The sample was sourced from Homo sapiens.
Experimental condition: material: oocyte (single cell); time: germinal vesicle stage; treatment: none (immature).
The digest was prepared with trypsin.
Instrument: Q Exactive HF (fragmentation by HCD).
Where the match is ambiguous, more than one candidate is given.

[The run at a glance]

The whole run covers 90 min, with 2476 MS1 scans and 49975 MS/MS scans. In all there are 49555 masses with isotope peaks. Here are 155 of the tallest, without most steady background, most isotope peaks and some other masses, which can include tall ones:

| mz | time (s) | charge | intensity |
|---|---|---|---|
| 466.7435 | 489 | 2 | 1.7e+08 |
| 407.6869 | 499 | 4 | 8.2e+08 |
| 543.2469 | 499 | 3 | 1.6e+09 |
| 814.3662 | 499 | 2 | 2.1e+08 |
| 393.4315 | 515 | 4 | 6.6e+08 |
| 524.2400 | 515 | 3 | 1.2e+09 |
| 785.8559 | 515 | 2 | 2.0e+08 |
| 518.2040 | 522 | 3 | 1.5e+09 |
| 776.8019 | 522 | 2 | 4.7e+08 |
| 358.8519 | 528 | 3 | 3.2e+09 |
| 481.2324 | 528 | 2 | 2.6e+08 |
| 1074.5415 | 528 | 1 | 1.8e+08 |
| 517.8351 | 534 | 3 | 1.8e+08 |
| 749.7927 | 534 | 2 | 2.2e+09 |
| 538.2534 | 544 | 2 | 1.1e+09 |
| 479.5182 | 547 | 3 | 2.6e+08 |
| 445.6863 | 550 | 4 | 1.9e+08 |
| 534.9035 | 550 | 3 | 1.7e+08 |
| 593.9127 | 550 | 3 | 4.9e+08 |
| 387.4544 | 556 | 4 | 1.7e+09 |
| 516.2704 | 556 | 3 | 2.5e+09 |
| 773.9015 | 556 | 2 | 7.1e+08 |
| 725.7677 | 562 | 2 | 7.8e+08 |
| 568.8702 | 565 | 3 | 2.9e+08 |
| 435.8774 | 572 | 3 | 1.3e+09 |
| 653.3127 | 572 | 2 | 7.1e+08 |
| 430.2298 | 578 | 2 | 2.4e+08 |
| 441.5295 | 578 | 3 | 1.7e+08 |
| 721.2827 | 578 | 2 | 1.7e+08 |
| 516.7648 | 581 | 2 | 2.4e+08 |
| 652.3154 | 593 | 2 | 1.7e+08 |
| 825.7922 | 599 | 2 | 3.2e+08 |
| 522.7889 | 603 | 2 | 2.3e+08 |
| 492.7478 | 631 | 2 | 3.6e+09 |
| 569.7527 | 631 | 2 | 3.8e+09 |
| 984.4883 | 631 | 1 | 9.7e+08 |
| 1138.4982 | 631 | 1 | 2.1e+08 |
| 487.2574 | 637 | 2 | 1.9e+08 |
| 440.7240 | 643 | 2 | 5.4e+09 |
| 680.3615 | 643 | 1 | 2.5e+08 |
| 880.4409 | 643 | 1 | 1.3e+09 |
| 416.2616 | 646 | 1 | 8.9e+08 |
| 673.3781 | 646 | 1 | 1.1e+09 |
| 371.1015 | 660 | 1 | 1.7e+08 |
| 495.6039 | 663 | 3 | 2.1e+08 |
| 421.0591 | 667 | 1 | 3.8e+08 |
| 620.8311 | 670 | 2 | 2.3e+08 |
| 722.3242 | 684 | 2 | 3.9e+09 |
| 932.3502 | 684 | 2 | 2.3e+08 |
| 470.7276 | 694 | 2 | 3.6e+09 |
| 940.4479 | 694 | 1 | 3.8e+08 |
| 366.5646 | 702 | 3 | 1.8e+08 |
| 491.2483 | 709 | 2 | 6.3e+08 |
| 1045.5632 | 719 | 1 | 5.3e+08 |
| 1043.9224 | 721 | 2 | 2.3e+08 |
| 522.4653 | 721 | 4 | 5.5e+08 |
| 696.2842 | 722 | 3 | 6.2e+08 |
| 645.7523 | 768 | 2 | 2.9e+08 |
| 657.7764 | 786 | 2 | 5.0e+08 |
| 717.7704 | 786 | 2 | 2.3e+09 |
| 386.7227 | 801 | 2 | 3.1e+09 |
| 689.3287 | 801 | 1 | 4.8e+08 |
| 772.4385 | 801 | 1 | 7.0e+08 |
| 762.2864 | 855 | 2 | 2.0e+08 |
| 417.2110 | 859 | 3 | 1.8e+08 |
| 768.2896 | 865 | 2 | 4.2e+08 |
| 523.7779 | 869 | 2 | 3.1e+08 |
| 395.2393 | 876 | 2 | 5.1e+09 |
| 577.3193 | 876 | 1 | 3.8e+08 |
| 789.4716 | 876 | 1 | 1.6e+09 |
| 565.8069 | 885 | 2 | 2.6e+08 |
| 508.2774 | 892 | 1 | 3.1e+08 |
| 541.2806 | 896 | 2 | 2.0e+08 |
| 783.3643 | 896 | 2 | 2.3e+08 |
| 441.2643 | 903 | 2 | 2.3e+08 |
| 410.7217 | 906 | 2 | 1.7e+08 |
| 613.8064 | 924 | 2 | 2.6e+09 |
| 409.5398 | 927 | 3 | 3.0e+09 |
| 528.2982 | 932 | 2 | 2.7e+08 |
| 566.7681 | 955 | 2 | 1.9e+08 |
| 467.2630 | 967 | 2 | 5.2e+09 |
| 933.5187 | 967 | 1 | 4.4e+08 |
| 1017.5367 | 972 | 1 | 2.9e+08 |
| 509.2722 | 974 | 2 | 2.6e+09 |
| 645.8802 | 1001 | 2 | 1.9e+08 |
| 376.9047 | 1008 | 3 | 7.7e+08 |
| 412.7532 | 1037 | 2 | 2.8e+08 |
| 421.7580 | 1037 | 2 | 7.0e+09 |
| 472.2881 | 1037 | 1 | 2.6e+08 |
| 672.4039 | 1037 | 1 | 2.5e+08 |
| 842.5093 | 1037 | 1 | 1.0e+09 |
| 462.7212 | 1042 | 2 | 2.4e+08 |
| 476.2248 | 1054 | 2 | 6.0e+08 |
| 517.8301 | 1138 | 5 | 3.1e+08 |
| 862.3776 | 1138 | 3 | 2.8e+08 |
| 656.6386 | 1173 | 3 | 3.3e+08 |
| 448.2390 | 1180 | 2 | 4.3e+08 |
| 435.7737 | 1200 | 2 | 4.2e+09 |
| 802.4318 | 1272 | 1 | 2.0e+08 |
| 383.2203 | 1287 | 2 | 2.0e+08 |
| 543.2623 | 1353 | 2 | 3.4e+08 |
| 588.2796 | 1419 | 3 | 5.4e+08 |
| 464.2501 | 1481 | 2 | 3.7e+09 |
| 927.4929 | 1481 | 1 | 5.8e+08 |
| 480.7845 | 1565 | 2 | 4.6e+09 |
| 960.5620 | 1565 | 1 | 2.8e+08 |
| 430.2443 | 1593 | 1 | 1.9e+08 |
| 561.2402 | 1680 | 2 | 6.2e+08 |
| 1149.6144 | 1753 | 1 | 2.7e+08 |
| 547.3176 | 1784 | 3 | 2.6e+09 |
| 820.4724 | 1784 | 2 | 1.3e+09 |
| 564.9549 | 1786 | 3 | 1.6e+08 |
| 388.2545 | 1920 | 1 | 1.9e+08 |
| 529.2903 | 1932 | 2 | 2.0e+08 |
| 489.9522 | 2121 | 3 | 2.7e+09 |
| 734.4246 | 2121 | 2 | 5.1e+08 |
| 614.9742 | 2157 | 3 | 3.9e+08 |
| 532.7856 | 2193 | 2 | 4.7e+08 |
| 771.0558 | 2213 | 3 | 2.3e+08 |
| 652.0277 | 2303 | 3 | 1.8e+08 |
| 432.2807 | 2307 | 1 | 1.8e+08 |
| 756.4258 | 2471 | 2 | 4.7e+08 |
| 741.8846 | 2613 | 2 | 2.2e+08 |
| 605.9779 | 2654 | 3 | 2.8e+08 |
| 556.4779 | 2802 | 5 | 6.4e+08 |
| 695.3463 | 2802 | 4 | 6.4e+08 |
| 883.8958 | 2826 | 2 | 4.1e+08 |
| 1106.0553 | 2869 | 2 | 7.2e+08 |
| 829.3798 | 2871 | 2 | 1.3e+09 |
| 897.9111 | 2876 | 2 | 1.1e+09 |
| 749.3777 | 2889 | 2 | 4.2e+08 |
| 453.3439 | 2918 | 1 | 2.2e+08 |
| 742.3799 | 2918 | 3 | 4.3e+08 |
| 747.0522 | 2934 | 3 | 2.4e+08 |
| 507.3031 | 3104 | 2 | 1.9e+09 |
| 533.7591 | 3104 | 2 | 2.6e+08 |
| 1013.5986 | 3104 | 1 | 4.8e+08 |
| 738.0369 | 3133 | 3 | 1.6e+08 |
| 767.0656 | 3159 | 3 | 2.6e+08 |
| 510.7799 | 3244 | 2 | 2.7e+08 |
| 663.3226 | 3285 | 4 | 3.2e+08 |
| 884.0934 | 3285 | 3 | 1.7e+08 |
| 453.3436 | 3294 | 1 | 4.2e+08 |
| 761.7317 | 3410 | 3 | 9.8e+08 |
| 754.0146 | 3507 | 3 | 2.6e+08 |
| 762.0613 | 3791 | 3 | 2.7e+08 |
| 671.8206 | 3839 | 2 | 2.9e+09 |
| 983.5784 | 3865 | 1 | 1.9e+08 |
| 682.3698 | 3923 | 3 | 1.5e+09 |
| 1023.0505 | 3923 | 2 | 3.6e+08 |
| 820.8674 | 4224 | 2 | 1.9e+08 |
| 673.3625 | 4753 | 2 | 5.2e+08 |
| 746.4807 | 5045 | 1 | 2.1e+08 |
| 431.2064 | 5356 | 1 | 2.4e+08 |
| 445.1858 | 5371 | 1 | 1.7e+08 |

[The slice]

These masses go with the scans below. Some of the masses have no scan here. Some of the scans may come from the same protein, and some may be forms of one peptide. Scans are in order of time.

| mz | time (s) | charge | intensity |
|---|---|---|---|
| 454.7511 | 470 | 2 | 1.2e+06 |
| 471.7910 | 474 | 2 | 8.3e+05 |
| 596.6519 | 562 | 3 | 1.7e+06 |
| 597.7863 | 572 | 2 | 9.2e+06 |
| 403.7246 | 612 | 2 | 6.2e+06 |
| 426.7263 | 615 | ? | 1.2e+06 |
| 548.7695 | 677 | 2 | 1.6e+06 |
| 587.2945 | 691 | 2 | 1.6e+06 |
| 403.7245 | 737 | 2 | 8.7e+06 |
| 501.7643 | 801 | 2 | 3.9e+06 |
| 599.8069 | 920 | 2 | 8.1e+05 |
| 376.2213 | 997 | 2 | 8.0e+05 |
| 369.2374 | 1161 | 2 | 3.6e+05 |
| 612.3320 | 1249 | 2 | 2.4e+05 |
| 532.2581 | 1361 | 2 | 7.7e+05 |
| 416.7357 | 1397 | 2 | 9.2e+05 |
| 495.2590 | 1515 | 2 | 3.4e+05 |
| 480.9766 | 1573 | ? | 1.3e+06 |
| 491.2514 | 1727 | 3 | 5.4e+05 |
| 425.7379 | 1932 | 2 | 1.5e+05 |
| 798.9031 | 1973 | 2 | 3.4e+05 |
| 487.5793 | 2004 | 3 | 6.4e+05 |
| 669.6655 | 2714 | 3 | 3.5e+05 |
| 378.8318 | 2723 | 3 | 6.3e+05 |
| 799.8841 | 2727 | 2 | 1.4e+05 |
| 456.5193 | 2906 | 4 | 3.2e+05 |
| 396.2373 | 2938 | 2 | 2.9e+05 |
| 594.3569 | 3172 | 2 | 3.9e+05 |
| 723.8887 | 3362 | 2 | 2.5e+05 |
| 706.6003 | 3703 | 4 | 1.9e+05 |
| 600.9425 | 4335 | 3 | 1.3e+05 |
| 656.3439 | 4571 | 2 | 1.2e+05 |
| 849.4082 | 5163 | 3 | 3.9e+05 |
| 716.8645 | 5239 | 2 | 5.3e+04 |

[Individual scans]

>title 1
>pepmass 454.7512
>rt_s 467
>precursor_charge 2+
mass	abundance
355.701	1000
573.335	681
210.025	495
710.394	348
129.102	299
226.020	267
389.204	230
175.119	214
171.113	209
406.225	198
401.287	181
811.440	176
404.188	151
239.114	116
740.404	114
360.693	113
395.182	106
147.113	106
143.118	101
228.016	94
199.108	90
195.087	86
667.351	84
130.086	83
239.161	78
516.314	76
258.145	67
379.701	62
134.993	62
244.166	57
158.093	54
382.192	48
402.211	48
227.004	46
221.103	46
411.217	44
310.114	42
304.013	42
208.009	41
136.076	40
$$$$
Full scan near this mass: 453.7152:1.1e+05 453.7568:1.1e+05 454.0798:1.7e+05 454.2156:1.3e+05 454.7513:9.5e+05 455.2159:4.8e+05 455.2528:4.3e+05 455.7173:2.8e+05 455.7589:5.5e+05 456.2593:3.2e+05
Peak labels:
* 175.119 = y1 +R
* 401.287 = y3 +II
* 516.314 = y4 +D
* 573.335 = y5 +G
* 710.394 = y6 +H
* 355.701 = y6²⁺
* 811.440 = y7 +T
* 406.225 = y7²⁺
* 199.108 = b2 +PT
* 158.093 = y1-NH3
* 171.113 = a2
* 195.087 = int. HG
* 221.103 = int. TH-H2O
* 239.114 = int. TH
* 310.114 = int. HGD
Leading candidate: PTHGDIIR
Match confidence: secure
From: Ornithine aminotransferase, mitochondrial (OAT, P04181) (or a close relative)

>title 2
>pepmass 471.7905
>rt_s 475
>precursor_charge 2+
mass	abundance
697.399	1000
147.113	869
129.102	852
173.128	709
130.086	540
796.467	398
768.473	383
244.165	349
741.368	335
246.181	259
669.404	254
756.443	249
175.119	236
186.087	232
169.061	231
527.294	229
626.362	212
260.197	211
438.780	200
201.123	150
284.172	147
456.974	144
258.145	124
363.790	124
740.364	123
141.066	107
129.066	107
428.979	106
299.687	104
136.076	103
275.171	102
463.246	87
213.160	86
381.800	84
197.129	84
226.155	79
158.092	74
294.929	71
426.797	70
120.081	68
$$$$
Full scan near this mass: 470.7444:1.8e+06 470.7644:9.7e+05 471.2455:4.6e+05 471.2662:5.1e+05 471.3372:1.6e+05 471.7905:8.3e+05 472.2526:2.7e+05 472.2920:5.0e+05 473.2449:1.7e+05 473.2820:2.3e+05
Peak labels:
* 147.113 = y1 +K
* 246.181 = y2 +V
* 527.294 = b4
* 626.362 = b5 +V
* 697.399 = b6 +A
* 796.467 = b7 +V
* 129.102 = y1-H2O
* 130.086 = y1-NH3
* 669.404 = a6
* 768.473 = a7
Leading candidate: LRQEVAVK
Match confidence: secure
From: Kinesin-like protein KIF13B (KIF13B, Q9NQT8)

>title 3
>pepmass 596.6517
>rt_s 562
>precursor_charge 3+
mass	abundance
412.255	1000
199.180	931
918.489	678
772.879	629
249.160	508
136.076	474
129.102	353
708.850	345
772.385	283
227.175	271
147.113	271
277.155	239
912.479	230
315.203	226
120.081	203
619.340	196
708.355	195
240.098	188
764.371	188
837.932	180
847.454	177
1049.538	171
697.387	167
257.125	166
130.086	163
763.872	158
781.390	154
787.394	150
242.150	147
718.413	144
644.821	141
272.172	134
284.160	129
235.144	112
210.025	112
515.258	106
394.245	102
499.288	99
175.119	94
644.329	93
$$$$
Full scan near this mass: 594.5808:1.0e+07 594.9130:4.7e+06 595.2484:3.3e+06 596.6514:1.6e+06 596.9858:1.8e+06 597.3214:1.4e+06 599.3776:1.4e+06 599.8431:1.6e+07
Peak labels:
* 147.113 = y1 +K
* 315.203 = y3 +PA
* 412.255 = y4 +P
* 499.288 = y5 +S
* 697.387 = y7 +TP
* 912.479 = y9 +SQ
* 1049.538 = y10 +H
* 781.390 = y14²⁺
* 837.932 = y15²⁺ +L
* 227.175 = b2 +IL
* 129.102 = y1-H2O
* 130.086 = y1-NH3
* 394.245 = y4-H2O
* 644.329 = y12-H2O²⁺
* 644.821 = y12-NH3²⁺
* 708.355 = y13-H2O²⁺
* 708.850 = y13-NH3²⁺
* 772.385 = y14-H2O²⁺
* 772.879 = y14-NH3²⁺
* 199.180 = a2
* 242.150 = int. LQ
* 257.125 = int. QQ
Leading candidate: ILQQQQHSQTPSPPAK
Match confidence: secure
From: Protein PAT1 homolog 2 (PATL2, C9JE40)

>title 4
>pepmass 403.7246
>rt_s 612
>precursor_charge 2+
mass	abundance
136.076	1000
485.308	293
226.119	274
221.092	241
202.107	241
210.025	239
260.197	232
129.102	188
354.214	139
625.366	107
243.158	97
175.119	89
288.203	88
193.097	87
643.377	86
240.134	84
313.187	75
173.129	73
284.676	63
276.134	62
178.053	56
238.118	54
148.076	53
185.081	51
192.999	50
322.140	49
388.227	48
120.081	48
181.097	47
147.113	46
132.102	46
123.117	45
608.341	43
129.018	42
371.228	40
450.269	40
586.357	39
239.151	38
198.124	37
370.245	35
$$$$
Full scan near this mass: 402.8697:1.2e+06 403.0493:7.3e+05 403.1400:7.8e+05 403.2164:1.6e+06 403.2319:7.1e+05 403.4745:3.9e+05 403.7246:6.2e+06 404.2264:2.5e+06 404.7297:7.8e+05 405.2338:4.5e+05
Peak labels:
* 132.102 = y1 +L
* 260.197 = y2 +K
* 485.308 = y4 +PQ
* 243.158 = y4²⁺
* 586.357 = y5 +T
* 643.377 = y6 +G
* 221.092 = b2 +YG
* 322.140 = b3 +T
* 370.245 = y3-H2O
* 371.228 = y3-NH3
* 284.676 = y5-H2O²⁺
* 625.366 = y6-H2O
* 313.187 = y6-H2O²⁺
* 193.097 = a2
* 198.124 = int. PQ-CO
* 226.119 = int. PQ
* 354.214 = int. PQK
* 136.076 = imm(Y)
Leading candidate: YGTPQKL
Match confidence: probable
From: Thioredoxin domain-containing protein 17 (TXNDC17, Q9BRA2)

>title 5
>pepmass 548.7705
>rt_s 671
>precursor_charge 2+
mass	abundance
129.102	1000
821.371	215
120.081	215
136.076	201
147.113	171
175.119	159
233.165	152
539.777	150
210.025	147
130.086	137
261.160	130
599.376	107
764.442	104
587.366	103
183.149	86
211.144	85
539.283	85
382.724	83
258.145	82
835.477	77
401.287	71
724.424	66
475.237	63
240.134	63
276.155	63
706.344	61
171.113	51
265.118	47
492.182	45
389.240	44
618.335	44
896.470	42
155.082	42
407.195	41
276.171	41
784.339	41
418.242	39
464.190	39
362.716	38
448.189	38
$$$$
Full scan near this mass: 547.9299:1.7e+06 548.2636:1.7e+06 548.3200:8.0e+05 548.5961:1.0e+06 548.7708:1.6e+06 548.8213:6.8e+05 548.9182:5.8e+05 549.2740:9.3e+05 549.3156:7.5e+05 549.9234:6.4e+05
Peak labels:
* 147.113 = y1 +K
* 276.155 = y2 +E
* 407.195 = y3 +M
* 706.344 = y6 +GLE
* 475.237 = y8²⁺ +KD
* 276.171 = b2 +FK
* 129.102 = y1-H2O
* 130.086 = y1-NH3
* 258.145 = y2-H2O
* 120.081 = imm(F)
Leading candidate: FKDGLEMEK
Match confidence: secure
From: Translationally-controlled tumor protein (TPT1, P13693)

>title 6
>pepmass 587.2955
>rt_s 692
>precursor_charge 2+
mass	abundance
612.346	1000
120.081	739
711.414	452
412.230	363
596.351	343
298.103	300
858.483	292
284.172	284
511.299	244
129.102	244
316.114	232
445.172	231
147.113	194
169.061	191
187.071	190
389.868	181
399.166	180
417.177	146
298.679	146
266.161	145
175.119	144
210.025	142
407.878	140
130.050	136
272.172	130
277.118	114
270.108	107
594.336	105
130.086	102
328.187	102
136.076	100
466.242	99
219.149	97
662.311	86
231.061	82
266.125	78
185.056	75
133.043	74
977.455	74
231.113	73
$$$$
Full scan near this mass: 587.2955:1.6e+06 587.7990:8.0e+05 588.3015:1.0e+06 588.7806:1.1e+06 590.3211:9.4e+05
Peak labels:
* 147.113 = y1 +K
* 284.172 = y2 +H
* 412.230 = y4 +GA
* 511.299 = y5 +V
* 612.346 = y6 +T
* 711.414 = y7 +V
* 858.483 = y8 +F
* 187.071 = b2 +EG
* 316.114 = b3 +E
* 129.102 = y1-H2O
* 130.086 = y1-NH3
* 266.161 = y2-H2O
* 594.336 = y6-H2O
* 169.061 = b2-H2O
* 298.103 = b3-H2O
* 445.172 = b4-H2O
* 266.125 = int. GAH
* 277.118 = int. EF
* 120.081 = imm(F)
Leading candidate: EGEFVTVGAHK
Match confidence: probable
From: Kinesin-like protein KIF13B (KIF13B, Q9NQT8)

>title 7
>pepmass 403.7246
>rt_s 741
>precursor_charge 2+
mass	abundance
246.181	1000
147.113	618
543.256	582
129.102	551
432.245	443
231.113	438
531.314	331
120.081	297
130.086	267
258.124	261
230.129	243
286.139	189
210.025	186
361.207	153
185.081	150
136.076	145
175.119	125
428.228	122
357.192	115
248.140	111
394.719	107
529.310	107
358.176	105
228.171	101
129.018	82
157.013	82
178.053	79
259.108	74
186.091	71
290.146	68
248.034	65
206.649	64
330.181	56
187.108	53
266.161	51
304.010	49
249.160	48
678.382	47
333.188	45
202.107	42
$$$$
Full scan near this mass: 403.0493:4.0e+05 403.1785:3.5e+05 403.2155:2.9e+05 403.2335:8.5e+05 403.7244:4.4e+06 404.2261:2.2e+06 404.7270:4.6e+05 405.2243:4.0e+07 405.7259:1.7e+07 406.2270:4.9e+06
Peak labels:
* 147.113 = y1 +K
* 246.181 = y2 +V
* 361.207 = y3 +D
* 432.245 = y4 +A
* 531.314 = y5 +V
* 266.161 = y5²⁺
* 678.382 = y6 +F
* 129.102 = y1-H2O
* 130.086 = y1-NH3
* 228.171 = y2-H2O
* 258.124 = b2-H2O
* 259.108 = b2-NH3
* 357.192 = b3-H2O
* 358.176 = b3-NH3
* 428.228 = b4-H2O
* 543.256 = b5-H2O
* 248.140 = a2
* 394.719 = prec-H2O²⁺
* 286.139 = int. VAD
* 120.081 = imm(F)
Leading candidate: QFVADVK
Match confidence: secure
From: Protein SGT1 homolog (SUGT1, Q9Y2Z0)

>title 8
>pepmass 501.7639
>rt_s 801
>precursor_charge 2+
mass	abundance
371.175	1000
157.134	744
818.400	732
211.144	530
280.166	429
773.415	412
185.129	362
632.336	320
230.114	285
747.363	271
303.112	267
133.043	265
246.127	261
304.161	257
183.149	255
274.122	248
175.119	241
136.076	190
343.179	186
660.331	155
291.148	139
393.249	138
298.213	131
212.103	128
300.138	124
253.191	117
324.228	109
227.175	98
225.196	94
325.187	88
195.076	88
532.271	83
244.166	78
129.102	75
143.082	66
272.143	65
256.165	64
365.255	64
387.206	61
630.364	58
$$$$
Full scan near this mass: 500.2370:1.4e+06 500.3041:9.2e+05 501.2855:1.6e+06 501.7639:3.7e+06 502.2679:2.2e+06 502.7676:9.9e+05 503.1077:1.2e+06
Peak labels:
* 175.119 = y1 +R
* 632.336 = y5
* 747.363 = y6 +D
* 818.400 = y7 +A
* 185.129 = b2 +AL
* 256.165 = b3 +A
* 157.134 = a2
Leading candidate: ALADTENLR
Match confidence: probable
Not ruled out: TQLQLDER, outside chance
From: GrpE protein homolog 1, mitochondrial (GRPEL1, Q9HAV7)

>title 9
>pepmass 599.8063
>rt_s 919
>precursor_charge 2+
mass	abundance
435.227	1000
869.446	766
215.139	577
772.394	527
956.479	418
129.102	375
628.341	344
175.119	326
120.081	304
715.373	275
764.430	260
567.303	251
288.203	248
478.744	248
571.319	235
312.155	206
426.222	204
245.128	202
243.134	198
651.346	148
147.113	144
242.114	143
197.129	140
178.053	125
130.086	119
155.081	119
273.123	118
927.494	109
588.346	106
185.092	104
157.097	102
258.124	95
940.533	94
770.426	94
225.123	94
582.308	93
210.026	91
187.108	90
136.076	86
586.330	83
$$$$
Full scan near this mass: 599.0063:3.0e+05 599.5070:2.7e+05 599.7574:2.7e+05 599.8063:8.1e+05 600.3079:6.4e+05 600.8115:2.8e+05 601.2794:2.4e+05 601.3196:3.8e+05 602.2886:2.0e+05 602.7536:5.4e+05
Peak labels:
* 175.119 = y1 +R
* 288.203 = y2 +I
* 571.319 = y5 +PGE
* 628.341 = y6 +G
* 715.373 = y7 +S
* 772.394 = y8 +G
* 869.446 = y9 +P
* 435.227 = y9²⁺
* 956.479 = y10 +S
* 478.744 = y10²⁺
* 243.134 = b2 +EI
* 426.222 = y9-H2O²⁺
* 225.123 = b2-H2O
* 312.155 = b3-H2O
* 215.139 = a2
* 155.081 = int. PG
* 157.097 = int. SP-CO
* 185.092 = int. SP
* 242.114 = int. SPG
Leading candidate: EISPGSGPGEIR
Match confidence: secure
From: Band 4.1-like protein 2 (EPB41L2, O43491)

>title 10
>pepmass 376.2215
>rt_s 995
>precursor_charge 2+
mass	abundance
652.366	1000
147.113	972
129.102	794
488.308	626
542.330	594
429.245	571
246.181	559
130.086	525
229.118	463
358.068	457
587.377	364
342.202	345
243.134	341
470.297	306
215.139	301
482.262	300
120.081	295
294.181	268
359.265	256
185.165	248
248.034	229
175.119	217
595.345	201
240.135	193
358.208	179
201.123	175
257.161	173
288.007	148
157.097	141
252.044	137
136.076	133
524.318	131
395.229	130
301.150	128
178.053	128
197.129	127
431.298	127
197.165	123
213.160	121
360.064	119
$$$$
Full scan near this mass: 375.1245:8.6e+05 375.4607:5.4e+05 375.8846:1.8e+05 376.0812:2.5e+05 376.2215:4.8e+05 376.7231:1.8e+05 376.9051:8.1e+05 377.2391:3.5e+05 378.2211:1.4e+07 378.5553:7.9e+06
Peak labels:
* 147.113 = y1 +K
* 294.181 = y2 +F
* 395.229 = y3 +T
* 482.262 = y4 +S
* 595.345 = y5 +L
* 652.366 = y6 +G
* 157.097 = b2 +VG
* 130.086 = y1-NH3
* 129.102 = a2
* 120.081 = imm(F)
Leading candidate: VGLSTFK
Match confidence: secure
From: WD repeat-containing protein 44 (WDR44, Q5JSH3)

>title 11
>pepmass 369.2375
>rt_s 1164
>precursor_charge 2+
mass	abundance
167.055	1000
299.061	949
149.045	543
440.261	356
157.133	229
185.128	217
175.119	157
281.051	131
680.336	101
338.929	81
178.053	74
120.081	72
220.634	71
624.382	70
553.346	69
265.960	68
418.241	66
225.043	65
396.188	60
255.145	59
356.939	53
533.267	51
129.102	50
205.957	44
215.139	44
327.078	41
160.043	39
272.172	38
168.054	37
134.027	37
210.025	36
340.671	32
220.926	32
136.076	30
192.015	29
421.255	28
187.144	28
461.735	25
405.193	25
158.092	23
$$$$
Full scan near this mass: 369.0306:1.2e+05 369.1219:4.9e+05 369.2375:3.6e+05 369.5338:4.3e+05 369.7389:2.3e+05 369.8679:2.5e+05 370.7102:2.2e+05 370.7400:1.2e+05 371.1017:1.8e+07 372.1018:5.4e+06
Peak labels:
* 175.119 = y1 +R
* 272.172 = y2 +P
* 440.261 = y4 +PA
* 220.634 = y4²⁺
* 553.346 = y5 +L
* 624.382 = y6 +A
* 185.128 = b2 +IA
* 158.092 = y1-NH3
* 255.145 = y2-NH3
* 157.133 = a2
Leading candidate: IALPAPR
Match confidence: secure
From: E3 ubiquitin-protein ligase HUWE1 (HUWE1, Q7Z6Z7)

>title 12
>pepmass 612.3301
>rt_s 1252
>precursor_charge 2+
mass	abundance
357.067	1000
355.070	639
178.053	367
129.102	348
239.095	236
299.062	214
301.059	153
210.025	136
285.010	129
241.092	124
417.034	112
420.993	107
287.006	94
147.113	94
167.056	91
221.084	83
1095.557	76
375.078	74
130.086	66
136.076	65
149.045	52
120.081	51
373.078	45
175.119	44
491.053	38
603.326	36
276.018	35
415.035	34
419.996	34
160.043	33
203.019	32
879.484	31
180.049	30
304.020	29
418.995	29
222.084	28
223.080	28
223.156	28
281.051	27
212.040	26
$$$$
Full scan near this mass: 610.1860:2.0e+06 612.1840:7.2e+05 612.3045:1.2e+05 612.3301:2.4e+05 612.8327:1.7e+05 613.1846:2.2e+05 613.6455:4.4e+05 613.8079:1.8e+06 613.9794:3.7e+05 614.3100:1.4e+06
Peak labels:
* 147.113 = y1 +K
* 879.484 = y7
* 1095.557 = y9 +SE
* 129.102 = y1-H2O
* 130.086 = y1-NH3
* 603.326 = prec-H2O²⁺
* 120.081 = imm(F)
Leading candidate: KSELEFETLK
Match confidence: probable
From: WD repeat-containing protein 44 (WDR44, Q5JSH3)

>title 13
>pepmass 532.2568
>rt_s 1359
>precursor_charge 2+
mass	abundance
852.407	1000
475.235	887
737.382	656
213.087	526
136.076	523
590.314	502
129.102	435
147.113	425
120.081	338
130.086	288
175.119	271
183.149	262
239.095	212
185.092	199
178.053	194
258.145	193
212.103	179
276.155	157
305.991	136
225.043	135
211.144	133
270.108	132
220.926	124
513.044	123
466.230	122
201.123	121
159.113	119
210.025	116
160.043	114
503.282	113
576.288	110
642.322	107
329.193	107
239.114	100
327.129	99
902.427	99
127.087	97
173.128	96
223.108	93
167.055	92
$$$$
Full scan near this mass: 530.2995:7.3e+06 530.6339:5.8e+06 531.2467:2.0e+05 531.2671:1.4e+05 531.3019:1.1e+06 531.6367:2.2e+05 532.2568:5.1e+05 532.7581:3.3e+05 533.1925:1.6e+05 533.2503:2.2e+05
Peak labels:
* 147.113 = y1 +K
* 276.155 = y2 +E
* 503.282 = y4 +NL
* 590.314 = y5 +S
* 737.382 = y6 +F
* 852.407 = y7 +D
* 475.235 = y8²⁺ +P
* 212.103 = b3 +GGP
* 327.129 = b4 +D
* 129.102 = y1-H2O
* 130.086 = y1-NH3
* 258.145 = y2-H2O
* 466.230 = y8-H2O²⁺
* 185.092 = int. PD-CO
* 213.087 = int. PD
* 270.108 = int. GPD
* 120.081 = imm(F)
Leading candidate: GGPDFSNLEK
Match confidence: secure
From: NudC domain-containing protein 2 (NUDCD2, Q8WVJ2)

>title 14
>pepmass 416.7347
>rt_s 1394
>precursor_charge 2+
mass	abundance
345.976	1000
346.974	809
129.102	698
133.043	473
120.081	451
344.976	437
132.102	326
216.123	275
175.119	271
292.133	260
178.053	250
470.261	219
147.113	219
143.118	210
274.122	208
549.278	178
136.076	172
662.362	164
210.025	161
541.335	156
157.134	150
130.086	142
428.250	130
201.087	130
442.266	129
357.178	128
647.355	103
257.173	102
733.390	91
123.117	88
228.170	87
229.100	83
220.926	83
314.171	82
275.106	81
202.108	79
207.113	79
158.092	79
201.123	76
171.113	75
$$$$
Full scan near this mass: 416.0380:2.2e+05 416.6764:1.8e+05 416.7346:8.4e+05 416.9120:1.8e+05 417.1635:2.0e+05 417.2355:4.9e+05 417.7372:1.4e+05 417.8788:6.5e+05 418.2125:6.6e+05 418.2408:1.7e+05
Peak labels:
* 132.102 = y1 +L
* 292.133 = y2 +C[Carbamidomethyl]
* 733.390 = y6
* 228.170 = b2 +VK
* 428.250 = b4 +AE
* 541.335 = b5 +L
* 274.122 = y2-H2O
* 133.043 = imm(C(cam))
Leading candidate: VKAELC[Carbamidomethyl]L
Match confidence: probable
From: Adenylosuccinate lyase (ADSL, P30566)

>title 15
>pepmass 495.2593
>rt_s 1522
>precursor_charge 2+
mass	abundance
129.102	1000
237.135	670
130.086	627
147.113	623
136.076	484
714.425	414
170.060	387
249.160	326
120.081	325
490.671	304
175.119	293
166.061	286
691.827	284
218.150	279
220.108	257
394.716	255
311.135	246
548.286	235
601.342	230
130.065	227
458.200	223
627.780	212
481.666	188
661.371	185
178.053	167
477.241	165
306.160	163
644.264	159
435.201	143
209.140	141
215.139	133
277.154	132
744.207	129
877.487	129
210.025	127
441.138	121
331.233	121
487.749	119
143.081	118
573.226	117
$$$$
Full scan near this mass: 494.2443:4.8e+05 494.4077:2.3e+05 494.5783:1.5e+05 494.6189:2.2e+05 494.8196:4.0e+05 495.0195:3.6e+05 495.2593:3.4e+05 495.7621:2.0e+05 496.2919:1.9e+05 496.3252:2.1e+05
Peak labels:
* 175.119 = y1 +R
* 306.160 = y2 +M
* 435.201 = y3 +E
* 548.286 = y4 +L
* 661.371 = y5 +L
* 311.135 = b3-H2O
Leading candidate: EAQLLEMR
Match confidence: probable
From: Kinesin-like protein KIF13B (KIF13B, Q9NQT8)

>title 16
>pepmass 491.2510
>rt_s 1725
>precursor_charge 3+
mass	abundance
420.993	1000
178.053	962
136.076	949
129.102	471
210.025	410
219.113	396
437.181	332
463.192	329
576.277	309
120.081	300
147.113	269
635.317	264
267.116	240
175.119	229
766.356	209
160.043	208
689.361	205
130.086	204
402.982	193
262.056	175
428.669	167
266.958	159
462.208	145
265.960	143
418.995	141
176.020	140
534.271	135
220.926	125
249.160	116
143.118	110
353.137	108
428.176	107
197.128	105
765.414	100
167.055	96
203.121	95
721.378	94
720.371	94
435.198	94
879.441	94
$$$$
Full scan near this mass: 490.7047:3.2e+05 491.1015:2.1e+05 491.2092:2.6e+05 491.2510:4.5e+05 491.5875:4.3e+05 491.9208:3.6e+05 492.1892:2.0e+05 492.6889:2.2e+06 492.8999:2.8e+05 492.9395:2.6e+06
Peak labels:
* 147.113 = y1 +K
* 534.271 = y4 +NC[Carbamidomethyl]I
* 635.317 = y5 +T
* 766.356 = y6 +M
* 879.441 = y7 +L
* 129.102 = y1-H2O
* 130.086 = y1-NH3
* 462.208 = b4-H2O
* 463.192 = b4-NH3
* 576.277 = b5-NH3
* 689.361 = b6-NH3
Leading candidate: QDVHLLMTNC[Carbamidomethyl]IK
Match confidence: probable
From: AP-1 complex subunit gamma-1 (AP1G1, O43747)

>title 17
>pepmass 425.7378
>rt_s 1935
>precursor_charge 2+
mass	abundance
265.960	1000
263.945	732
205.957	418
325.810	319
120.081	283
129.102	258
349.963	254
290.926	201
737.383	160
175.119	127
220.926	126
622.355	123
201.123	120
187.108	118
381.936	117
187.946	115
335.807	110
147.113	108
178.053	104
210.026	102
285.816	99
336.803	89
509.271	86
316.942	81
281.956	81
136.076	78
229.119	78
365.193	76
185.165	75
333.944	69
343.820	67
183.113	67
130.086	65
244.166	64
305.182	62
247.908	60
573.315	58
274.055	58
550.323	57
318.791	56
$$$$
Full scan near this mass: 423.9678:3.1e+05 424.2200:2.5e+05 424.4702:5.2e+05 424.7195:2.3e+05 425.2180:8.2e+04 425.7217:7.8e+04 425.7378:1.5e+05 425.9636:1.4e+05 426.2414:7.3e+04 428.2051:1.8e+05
Peak labels:
* 147.113 = y1 +K
* 305.182 = y3 +GT
* 509.271 = y5 +GF
* 622.355 = y6 +L
* 737.383 = y7 +D
* 229.119 = b2 +ID
* 129.102 = y1-H2O
* 130.086 = y1-NH3
* 201.123 = a2
* 120.081 = imm(F)
Leading candidate: IDLGFGTK
Match confidence: probable
Not ruled out: LDLQYAK, outside chance
From: Protein CIP2A (CIP2A, Q8TCG1)

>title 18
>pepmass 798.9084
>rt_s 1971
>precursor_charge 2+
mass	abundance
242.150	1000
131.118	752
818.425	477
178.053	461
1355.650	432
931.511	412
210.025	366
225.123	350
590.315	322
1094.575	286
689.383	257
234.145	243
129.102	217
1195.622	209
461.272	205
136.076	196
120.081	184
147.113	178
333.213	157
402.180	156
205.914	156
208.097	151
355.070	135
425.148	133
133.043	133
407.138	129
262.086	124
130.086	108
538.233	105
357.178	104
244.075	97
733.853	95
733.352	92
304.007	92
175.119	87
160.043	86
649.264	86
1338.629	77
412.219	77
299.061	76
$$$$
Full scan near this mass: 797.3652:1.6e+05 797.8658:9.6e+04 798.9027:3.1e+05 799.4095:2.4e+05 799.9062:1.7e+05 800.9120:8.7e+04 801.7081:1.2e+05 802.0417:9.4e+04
Peak labels:
* 147.113 = y1 +K
* 234.145 = y2 +S
* 333.213 = y3 +V
* 461.272 = y4 +Q
* 590.315 = y5 +E
* 689.383 = y6 +V
* 818.425 = y7 +E
* 931.511 = y8 +I
* 1094.575 = y9 +Y
* 1195.622 = y10 +T
* 1355.650 = y11 +C[Carbamidomethyl]
* 242.150 = b2 +LQ
* 402.180 = b3 +C[Carbamidomethyl]
* 129.102 = y1-H2O
* 130.086 = y1-NH3
* 1338.629 = y11-NH3
* 733.352 = y12-H2O²⁺
* 225.123 = b2-NH3
* 649.264 = b5-NH3
* 244.075 = int. C[Carbamidomethyl]T-H2O
* 262.086 = int. C[Carbamidomethyl]T
* 357.178 = int. VEQ
* 407.138 = int. C[Carbamidomethyl]TY-H2O
* 425.148 = int. C[Carbamidomethyl]TY
* 538.233 = int. C[Carbamidomethyl]TYI
* 133.043 = imm(C(cam))
* 136.076 = imm(Y)
* 733.853 = y12-H2O²⁺ iso1
Leading candidate: LQC[Carbamidomethyl]TYIEVEQVSK
Match confidence: probable
From: Secernin-2 (SCRN2, Q96FV2)

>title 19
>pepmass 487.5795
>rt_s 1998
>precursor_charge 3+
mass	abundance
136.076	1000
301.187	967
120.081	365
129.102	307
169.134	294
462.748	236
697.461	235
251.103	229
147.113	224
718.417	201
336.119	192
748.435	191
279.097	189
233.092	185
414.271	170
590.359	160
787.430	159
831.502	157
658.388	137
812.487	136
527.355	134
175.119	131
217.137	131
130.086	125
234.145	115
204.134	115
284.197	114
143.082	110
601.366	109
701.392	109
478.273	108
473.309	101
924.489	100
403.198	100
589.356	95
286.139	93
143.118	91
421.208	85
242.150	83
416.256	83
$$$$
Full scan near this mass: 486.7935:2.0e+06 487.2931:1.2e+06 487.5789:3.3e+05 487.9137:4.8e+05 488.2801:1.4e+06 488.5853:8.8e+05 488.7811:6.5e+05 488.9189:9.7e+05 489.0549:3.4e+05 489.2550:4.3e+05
Peak labels:
* 175.119 = y1 +R
* 658.388 = y5
* 787.430 = y6 +E
* 924.489 = y7 +H
* 462.748 = y7²⁺
* 217.137 = a2
* 136.076 = imm(Y)
Leading candidate: LMYEHELEQLR
Match confidence: secure
From: Kinesin-like protein KIF13B (KIF13B, Q9NQT8)

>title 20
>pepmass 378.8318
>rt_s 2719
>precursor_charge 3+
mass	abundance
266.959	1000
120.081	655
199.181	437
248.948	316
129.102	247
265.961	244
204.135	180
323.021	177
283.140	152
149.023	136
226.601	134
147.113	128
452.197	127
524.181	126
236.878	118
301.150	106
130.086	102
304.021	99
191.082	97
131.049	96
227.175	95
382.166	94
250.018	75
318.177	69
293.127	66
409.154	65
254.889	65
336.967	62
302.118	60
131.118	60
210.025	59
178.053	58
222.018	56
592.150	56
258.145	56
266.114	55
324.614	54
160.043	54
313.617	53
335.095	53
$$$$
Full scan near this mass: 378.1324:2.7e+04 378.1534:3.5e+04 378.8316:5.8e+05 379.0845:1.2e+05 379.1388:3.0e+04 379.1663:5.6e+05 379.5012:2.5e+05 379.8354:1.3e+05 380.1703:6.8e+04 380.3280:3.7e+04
Peak labels: nothing assigned
Leading candidate: not identified

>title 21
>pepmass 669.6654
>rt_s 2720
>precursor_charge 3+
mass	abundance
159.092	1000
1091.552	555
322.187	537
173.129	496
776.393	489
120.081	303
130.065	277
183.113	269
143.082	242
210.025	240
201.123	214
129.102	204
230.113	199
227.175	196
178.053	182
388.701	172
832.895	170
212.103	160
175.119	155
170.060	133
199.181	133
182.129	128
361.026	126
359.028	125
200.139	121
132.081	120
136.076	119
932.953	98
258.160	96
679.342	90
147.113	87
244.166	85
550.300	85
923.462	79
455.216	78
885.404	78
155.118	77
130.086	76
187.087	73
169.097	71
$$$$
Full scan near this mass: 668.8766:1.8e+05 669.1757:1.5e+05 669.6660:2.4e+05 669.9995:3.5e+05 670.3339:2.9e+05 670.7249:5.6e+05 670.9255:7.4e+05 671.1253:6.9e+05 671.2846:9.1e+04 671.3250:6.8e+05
Peak labels:
* 175.119 = y1 +R
* 322.187 = y2 +F
* 550.300 = y4 +LD
* 679.342 = y5 +E
* 776.393 = y6 +P
* 388.701 = y6²⁺
* 923.462 = y7 +F
* 1091.552 = y9 +PA
* 832.895 = y14²⁺
* 932.953 = y16²⁺ +SL
* 143.082 = b2 +AA
* 230.113 = b3 +S
* 212.103 = b3-H2O
* 169.097 = int. PA
* 173.129 = int. SL-CO
* 183.113 = int. SL-H2O
* 201.123 = int. SL
* 455.216 = int. PELD
* 120.081 = imm(F)
Leading candidate: AASLGC[Carbamidomethyl]NNKPAFPELDFR
Match confidence: secure
From: Nucleotidyltransferase MB21D2 (MB21D2, Q8IYB1)

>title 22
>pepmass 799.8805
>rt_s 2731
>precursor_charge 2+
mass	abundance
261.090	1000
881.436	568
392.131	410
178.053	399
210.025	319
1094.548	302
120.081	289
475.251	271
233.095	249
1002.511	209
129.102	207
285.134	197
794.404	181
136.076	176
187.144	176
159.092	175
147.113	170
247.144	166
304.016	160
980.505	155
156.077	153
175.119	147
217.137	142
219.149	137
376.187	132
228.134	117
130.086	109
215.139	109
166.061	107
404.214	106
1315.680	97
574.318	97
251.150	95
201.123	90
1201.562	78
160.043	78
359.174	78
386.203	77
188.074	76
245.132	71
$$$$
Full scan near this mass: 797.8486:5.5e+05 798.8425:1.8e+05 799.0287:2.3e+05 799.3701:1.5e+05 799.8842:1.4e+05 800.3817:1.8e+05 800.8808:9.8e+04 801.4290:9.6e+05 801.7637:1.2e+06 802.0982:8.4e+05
Peak labels:
* 147.113 = y1 +K
* 404.214 = y3 +QE
* 475.251 = y4 +A
* 574.318 = y5 +V
* 794.404 = y7 +GY
* 881.436 = y8 +S
* 980.505 = y9 +V
* 1094.548 = y10 +N
* 261.090 = b2 +ME
* 392.131 = b3 +M
* 129.102 = y1-H2O
* 130.086 = y1-NH3
* 386.203 = y3-H2O
* 233.095 = a2
* 217.137 = int. MI-CO
* 228.134 = int. IN
* 245.132 = int. MI
* 359.174 = int. MIN
* 136.076 = imm(Y)
Leading candidate: MEMINVSGYVAQEK
Match confidence: secure
From: Lon protease homolog, mitochondrial (LONP1, P36776)

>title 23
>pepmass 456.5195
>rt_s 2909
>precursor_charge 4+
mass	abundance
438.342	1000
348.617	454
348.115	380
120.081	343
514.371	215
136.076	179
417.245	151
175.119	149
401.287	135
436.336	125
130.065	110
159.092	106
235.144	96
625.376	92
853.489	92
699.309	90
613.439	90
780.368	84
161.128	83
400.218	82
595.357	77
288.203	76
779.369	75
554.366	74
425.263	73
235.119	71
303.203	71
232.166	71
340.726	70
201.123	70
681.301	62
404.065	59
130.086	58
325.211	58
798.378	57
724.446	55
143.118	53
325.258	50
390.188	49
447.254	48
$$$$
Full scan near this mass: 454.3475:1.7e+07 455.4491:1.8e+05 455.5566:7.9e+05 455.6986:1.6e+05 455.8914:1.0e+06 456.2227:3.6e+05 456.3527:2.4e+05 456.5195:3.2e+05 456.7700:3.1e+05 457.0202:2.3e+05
Peak labels:
* 175.119 = y1 +R
* 425.263 = y3 +LH
* 625.376 = y5 +SI
* 724.446 = y6 +V
* 853.489 = y7 +E
* 595.357 = b5
* 136.076 = imm(Y)
Leading candidate: LLRDPIYVEVSILHR
Match confidence: probable
From: Zona pellucida sperm-binding protein 4 (ZP4, Q12836)

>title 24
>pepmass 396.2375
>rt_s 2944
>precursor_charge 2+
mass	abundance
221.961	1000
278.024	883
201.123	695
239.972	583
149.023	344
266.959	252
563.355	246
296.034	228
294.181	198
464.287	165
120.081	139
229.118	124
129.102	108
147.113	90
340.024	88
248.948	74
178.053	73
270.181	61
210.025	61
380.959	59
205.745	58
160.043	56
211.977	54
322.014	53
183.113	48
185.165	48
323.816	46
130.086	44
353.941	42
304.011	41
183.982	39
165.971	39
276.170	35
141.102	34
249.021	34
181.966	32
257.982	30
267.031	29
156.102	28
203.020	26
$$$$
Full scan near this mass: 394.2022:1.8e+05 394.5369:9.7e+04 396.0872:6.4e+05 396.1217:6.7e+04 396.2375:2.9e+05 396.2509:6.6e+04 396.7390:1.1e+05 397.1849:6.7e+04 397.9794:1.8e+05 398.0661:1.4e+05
Peak labels:
* 147.113 = y1 +K
* 294.181 = y2 +F
* 464.287 = y4 +GI
* 563.355 = y5 +V
* 229.118 = b2 +DL
* 129.102 = y1-H2O
* 130.086 = y1-NH3
* 276.170 = y2-H2O
* 201.123 = a2
* 270.181 = int. LVG
* 120.081 = imm(F)
Leading candidate: DLVGIFK
Match confidence: probable
From: WD repeat, SAM and U-box domain-containing protein 1 (WDSUB1, Q8N9V3)

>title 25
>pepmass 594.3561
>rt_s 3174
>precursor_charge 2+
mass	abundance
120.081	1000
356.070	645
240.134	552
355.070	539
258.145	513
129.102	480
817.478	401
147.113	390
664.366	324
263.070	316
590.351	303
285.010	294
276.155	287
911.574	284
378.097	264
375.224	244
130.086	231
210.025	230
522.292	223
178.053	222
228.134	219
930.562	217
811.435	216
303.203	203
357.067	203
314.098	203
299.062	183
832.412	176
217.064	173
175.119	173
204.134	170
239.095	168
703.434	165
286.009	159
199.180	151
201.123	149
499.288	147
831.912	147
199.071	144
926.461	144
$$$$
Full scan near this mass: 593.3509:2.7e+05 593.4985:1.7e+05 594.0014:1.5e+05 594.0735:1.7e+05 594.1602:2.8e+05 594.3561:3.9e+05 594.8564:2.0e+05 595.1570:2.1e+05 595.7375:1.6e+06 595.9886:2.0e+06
Peak labels:
* 147.113 = y1 +K
* 204.134 = y2 +G
* 303.203 = y3 +V
* 590.351 = y6 +SSI
* 703.434 = y7 +I
* 817.478 = y8 +N
* 930.562 = y9 +I
* 258.145 = b3 +GSI
* 129.102 = y1-H2O
* 130.086 = y1-NH3
* 240.134 = b3-H2O
Leading candidate: GSIINISSIVGK
Match confidence: secure
From: (3R)-3-hydroxyacyl-CoA dehydrogenase (HSD17B8, Q92506)

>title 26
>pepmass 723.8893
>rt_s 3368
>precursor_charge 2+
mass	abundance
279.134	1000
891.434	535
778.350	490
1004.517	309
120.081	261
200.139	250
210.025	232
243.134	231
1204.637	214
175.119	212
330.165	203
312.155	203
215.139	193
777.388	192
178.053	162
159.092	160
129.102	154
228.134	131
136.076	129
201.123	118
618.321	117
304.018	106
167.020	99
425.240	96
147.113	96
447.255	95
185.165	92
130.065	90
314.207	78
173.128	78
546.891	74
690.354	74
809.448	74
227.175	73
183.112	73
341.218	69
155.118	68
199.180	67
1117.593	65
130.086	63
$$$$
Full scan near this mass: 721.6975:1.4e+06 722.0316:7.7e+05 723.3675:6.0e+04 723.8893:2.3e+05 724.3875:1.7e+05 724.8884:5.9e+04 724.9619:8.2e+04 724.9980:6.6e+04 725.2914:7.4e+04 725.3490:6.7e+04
Peak labels:
* 175.119 = y1 +R
* 618.321 = y5
* 778.350 = y6 +C[Carbamidomethyl]
* 891.434 = y7 +L
* 1004.517 = y8 +L
* 1117.593 = y9 +L
* 1204.637 = y10 +S
* 243.134 = b2 +LE
* 330.165 = b3 +S
* 312.155 = b3-H2O
* 425.240 = b4-H2O
* 215.139 = a2
* 173.128 = int. SL-CO
* 183.112 = int. SL-H2O
* 199.180 = int. LL-CO
* 200.139 = int. LN-CO
* 201.123 = int. SL
* 227.175 = int. LL
* 228.134 = int. LN
* 314.207 = int. SLL
Leading candidate: LESLLLC[Carbamidomethyl]TLNDR
Match confidence: secure
From: Ras GTPase-activating protein 1 (RASA1, P20936)

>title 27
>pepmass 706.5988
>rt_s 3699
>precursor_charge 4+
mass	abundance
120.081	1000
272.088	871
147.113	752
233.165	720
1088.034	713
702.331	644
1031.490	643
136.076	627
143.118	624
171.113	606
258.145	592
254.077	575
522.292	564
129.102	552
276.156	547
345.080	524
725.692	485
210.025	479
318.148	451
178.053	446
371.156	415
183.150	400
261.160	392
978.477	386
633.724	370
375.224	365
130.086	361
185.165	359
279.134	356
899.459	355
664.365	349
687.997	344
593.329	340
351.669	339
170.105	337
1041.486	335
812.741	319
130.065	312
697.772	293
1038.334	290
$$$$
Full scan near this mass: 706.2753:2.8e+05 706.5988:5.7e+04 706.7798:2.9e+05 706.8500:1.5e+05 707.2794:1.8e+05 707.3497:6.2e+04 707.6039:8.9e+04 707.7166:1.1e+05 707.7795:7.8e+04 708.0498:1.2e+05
Peak labels:
* 702.331 = y5
* 351.669 = y5²⁺
* 978.477 = y7 +YL
* 1031.490 = y18²⁺
* 687.997 = y18³⁺
* 1088.034 = y19²⁺ +L
* 725.692 = y19³⁺
* 272.088 = b3-H2O
* 371.156 = b4-H2O
* 258.145 = int. SAV
* 120.081 = imm(F)
* 136.076 = imm(Y)
Leading candidate: DSSVFILGNTDRPDASAVYLHDFQR
Match confidence: uncertain
From: 1-phosphatidylinositol 4,5-bisphosphate phosphodiesterase gamma-2 (PLCG2, P16885), if the peptide is right

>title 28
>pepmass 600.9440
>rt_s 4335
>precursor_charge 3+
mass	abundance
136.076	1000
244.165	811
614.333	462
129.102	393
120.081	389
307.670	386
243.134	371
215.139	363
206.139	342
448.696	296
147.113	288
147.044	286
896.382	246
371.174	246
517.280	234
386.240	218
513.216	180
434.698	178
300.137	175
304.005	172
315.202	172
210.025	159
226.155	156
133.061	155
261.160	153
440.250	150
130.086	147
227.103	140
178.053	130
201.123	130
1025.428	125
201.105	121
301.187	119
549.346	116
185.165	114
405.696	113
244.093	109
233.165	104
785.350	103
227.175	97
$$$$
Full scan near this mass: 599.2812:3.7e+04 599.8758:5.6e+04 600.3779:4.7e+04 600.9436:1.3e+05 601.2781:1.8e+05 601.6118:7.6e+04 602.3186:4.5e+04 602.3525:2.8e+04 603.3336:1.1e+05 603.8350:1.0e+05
Peak labels:
* 147.113 = y1 +K
* 244.165 = y2 +P
* 315.202 = y3 +A
* 386.240 = y4 +A
* 517.280 = y5 +M
* 614.333 = y6 +P
* 307.670 = y6²⁺
* 243.134 = b2 +LE
* 129.102 = y1-H2O
* 130.086 = y1-NH3
* 226.155 = y2-H2O
* 215.139 = a2
* 233.165 = int. LF-CO
* 261.160 = int. LF
* 300.137 = int. PMA
* 371.174 = int. PMAA
* 120.081 = imm(F)
* 136.076 = imm(Y)
Leading candidate: LELFLPEEYPMAAPK with an iron(III) ion in place of three protons (+52.911 Da); the site is not settled
Match confidence: probable
From: Ubiquitin-conjugating enzyme E2 N (UBE2N, P61088)

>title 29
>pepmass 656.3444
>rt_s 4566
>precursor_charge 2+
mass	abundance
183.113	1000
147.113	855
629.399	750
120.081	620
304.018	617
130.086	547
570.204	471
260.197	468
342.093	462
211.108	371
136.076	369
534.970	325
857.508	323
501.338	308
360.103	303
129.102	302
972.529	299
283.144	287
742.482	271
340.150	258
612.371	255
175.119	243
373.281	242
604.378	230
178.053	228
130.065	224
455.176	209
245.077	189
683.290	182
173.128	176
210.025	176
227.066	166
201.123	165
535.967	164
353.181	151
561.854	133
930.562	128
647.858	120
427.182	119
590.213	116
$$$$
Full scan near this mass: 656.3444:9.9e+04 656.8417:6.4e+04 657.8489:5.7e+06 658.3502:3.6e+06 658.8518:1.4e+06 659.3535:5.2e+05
Peak labels:
* 147.113 = y1 +K
* 260.197 = y2 +L
* 373.281 = y3 +L
* 501.338 = y4 +Q
* 629.399 = y5 +Q
* 742.482 = y6 +I
* 857.508 = y7 +D
* 972.529 = y8 +D
* 211.108 = b2 +[Gln->pyro-Glu]-QV
* 340.150 = b3 +E
* 455.176 = b4 +D
* 570.204 = b5 +D
* 683.290 = b6 +I
* 129.102 = y1-H2O
* 130.086 = y1-NH3
* 612.371 = y5-NH3
* 183.113 = a2
* 427.182 = a4
* 227.066 = int. ED-H2O
* 245.077 = int. ED
* 342.093 = int. EDD-H2O
* 360.103 = int. EDD
Leading candidate: [Gln->pyro-Glu]-QVEDDIQQLLK
Match confidence: secure
From: 26S proteasome regulatory subunit 7 (PSMC2, P35998)

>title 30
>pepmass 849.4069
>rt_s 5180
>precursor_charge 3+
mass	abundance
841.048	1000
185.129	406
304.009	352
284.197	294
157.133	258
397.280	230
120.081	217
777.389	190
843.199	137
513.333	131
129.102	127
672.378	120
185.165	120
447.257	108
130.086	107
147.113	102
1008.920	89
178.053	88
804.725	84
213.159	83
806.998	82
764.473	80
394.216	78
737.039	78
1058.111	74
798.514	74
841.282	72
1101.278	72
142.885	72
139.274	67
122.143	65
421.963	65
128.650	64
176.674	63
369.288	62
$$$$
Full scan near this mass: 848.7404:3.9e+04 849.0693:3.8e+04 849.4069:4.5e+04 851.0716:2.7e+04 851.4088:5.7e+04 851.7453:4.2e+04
Peak labels: nothing assigned
Leading candidate: unidentified

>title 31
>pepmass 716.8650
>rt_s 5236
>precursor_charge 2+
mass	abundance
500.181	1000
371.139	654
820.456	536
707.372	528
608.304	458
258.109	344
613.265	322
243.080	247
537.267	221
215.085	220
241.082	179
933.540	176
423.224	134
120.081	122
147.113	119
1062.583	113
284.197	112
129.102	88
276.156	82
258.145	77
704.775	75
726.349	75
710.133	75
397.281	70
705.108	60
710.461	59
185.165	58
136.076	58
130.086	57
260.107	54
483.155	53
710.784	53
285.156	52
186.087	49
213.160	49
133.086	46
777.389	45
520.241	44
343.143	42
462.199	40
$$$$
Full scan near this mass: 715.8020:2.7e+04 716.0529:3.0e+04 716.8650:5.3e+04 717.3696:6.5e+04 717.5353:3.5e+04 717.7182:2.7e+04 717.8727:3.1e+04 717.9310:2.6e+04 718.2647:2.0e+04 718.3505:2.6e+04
Peak labels:
* 147.113 = y1 +K
* 276.156 = y2 +E
* 423.224 = y3 +F
* 537.267 = y4 +N
* 608.304 = y5 +A
* 707.372 = y6 +V
* 820.456 = y7 +L
* 933.540 = y8 +L
* 1062.583 = y9 +E
* 243.080 = b2 +C[Pyro-carbamidomethyl]V
* 371.139 = b3 +Q
* 500.181 = b4 +E
* 613.265 = b5 +L
* 726.349 = b6 +L
* 129.102 = y1-H2O
* 130.086 = y1-NH3
* 258.145 = y2-H2O
* 520.241 = y4-NH3
* 483.155 = b4-NH3
* 215.085 = a2
* 343.143 = a3
* 185.165 = int. LV-CO
* 186.087 = int. AN
* 213.160 = int. LV
* 258.109 = int. QE
* 284.197 = int. LVA
* 285.156 = int. VAN
* 397.281 = int. LLVA
* 462.199 = int. ANFE
* 120.081 = imm(F)
Leading candidate: C[Pyro-carbamidomethyl]VQELLVANFEK
Match confidence: favoured
From: NACHT, LRR and PYD domains-containing protein 4 (NLRP4, Q96MN2), if the peptide is right

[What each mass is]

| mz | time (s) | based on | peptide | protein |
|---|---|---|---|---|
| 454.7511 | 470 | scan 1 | PTHGDIIR | OAT (or a close relative) |
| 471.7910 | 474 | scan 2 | LRQEVAVK | KIF13B |
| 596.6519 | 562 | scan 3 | ILQQQQHSQTPSPPAK | PATL2 |
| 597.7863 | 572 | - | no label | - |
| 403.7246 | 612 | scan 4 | YGTPQKL | TXNDC17 |
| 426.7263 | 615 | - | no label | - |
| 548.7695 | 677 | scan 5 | FKDGLEMEK | TPT1 |
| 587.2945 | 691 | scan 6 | EGEFVTVGAHK | KIF13B |
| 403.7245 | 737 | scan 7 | QFVADVK | SUGT1 |
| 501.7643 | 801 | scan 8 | ALADTENLR | GRPEL1 |
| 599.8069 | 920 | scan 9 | EISPGSGPGEIR | EPB41L2 |
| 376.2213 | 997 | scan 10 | VGLSTFK | WDR44 |
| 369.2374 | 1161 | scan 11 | IALPAPR | HUWE1 |
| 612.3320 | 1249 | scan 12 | KSELEFETLK | WDR44 |
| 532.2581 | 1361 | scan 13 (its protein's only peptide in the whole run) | GGPDFSNLEK | NUDCD2 (rests on one peptide) |
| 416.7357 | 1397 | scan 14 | VKAELC[Carbamidomethyl]L | ADSL |
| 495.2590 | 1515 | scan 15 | EAQLLEMR | KIF13B |
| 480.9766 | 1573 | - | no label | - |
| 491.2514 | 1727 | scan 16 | QDVHLLMTNC[Carbamidomethyl]IK | AP1G1 |
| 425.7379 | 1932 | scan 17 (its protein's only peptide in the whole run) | IDLGFGTK | CIP2A (rests on one peptide) |
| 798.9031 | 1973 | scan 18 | LQC[Carbamidomethyl]TYIEVEQVSK | SCRN2 |
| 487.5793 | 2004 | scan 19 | LMYEHELEQLR | KIF13B |
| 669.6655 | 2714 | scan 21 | AASLGC[Carbamidomethyl]NNKPAFPELDFR | MB21D2 |
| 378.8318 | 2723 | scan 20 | no label | - |
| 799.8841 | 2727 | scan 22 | MEMINVSGYVAQEK | LONP1 |
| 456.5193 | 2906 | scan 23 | LLRDPIYVEVSILHR | ZP4 |
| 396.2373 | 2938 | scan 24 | DLVGIFK | WDSUB1 |
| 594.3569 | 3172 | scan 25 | GSIINISSIVGK | HSD17B8 |
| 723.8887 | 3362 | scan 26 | LESLLLC[Carbamidomethyl]TLNDR | RASA1 |
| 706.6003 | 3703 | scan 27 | DSSVFILGNTDRPDASAVYLHDFQR (uncertain) | PLCG2, if the peptide is right |
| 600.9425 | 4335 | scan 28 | LELFLPEEYPMAAPK and an iron(III) ion in place of three protons (+52.911 Da), position not fixed by the fragments | UBE2N |
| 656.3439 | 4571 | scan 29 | [Gln->pyro-Glu]-QVEDDIQQLLK | PSMC2 |
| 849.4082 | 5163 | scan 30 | no label | - |
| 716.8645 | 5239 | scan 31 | C[Pyro-carbamidomethyl]VQELLVANFEK (uncertain) | NLRP4, if the peptide is right |

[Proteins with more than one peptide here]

- Scans 2, 6, 15 and 19: 4 peptides of Kinesin-like protein KIF13B (KIF13B, Q9NQT8). These scans cover residues 631-641, 1127-1134, 1359-1366 and 1703-1713 of its 1826 residues.
- Scans 10 and 12: 2 peptides of WD repeat-containing protein 44 (WDR44, Q5JSH3). These scans cover residues 31-37 and 261-270 of its 913 residues.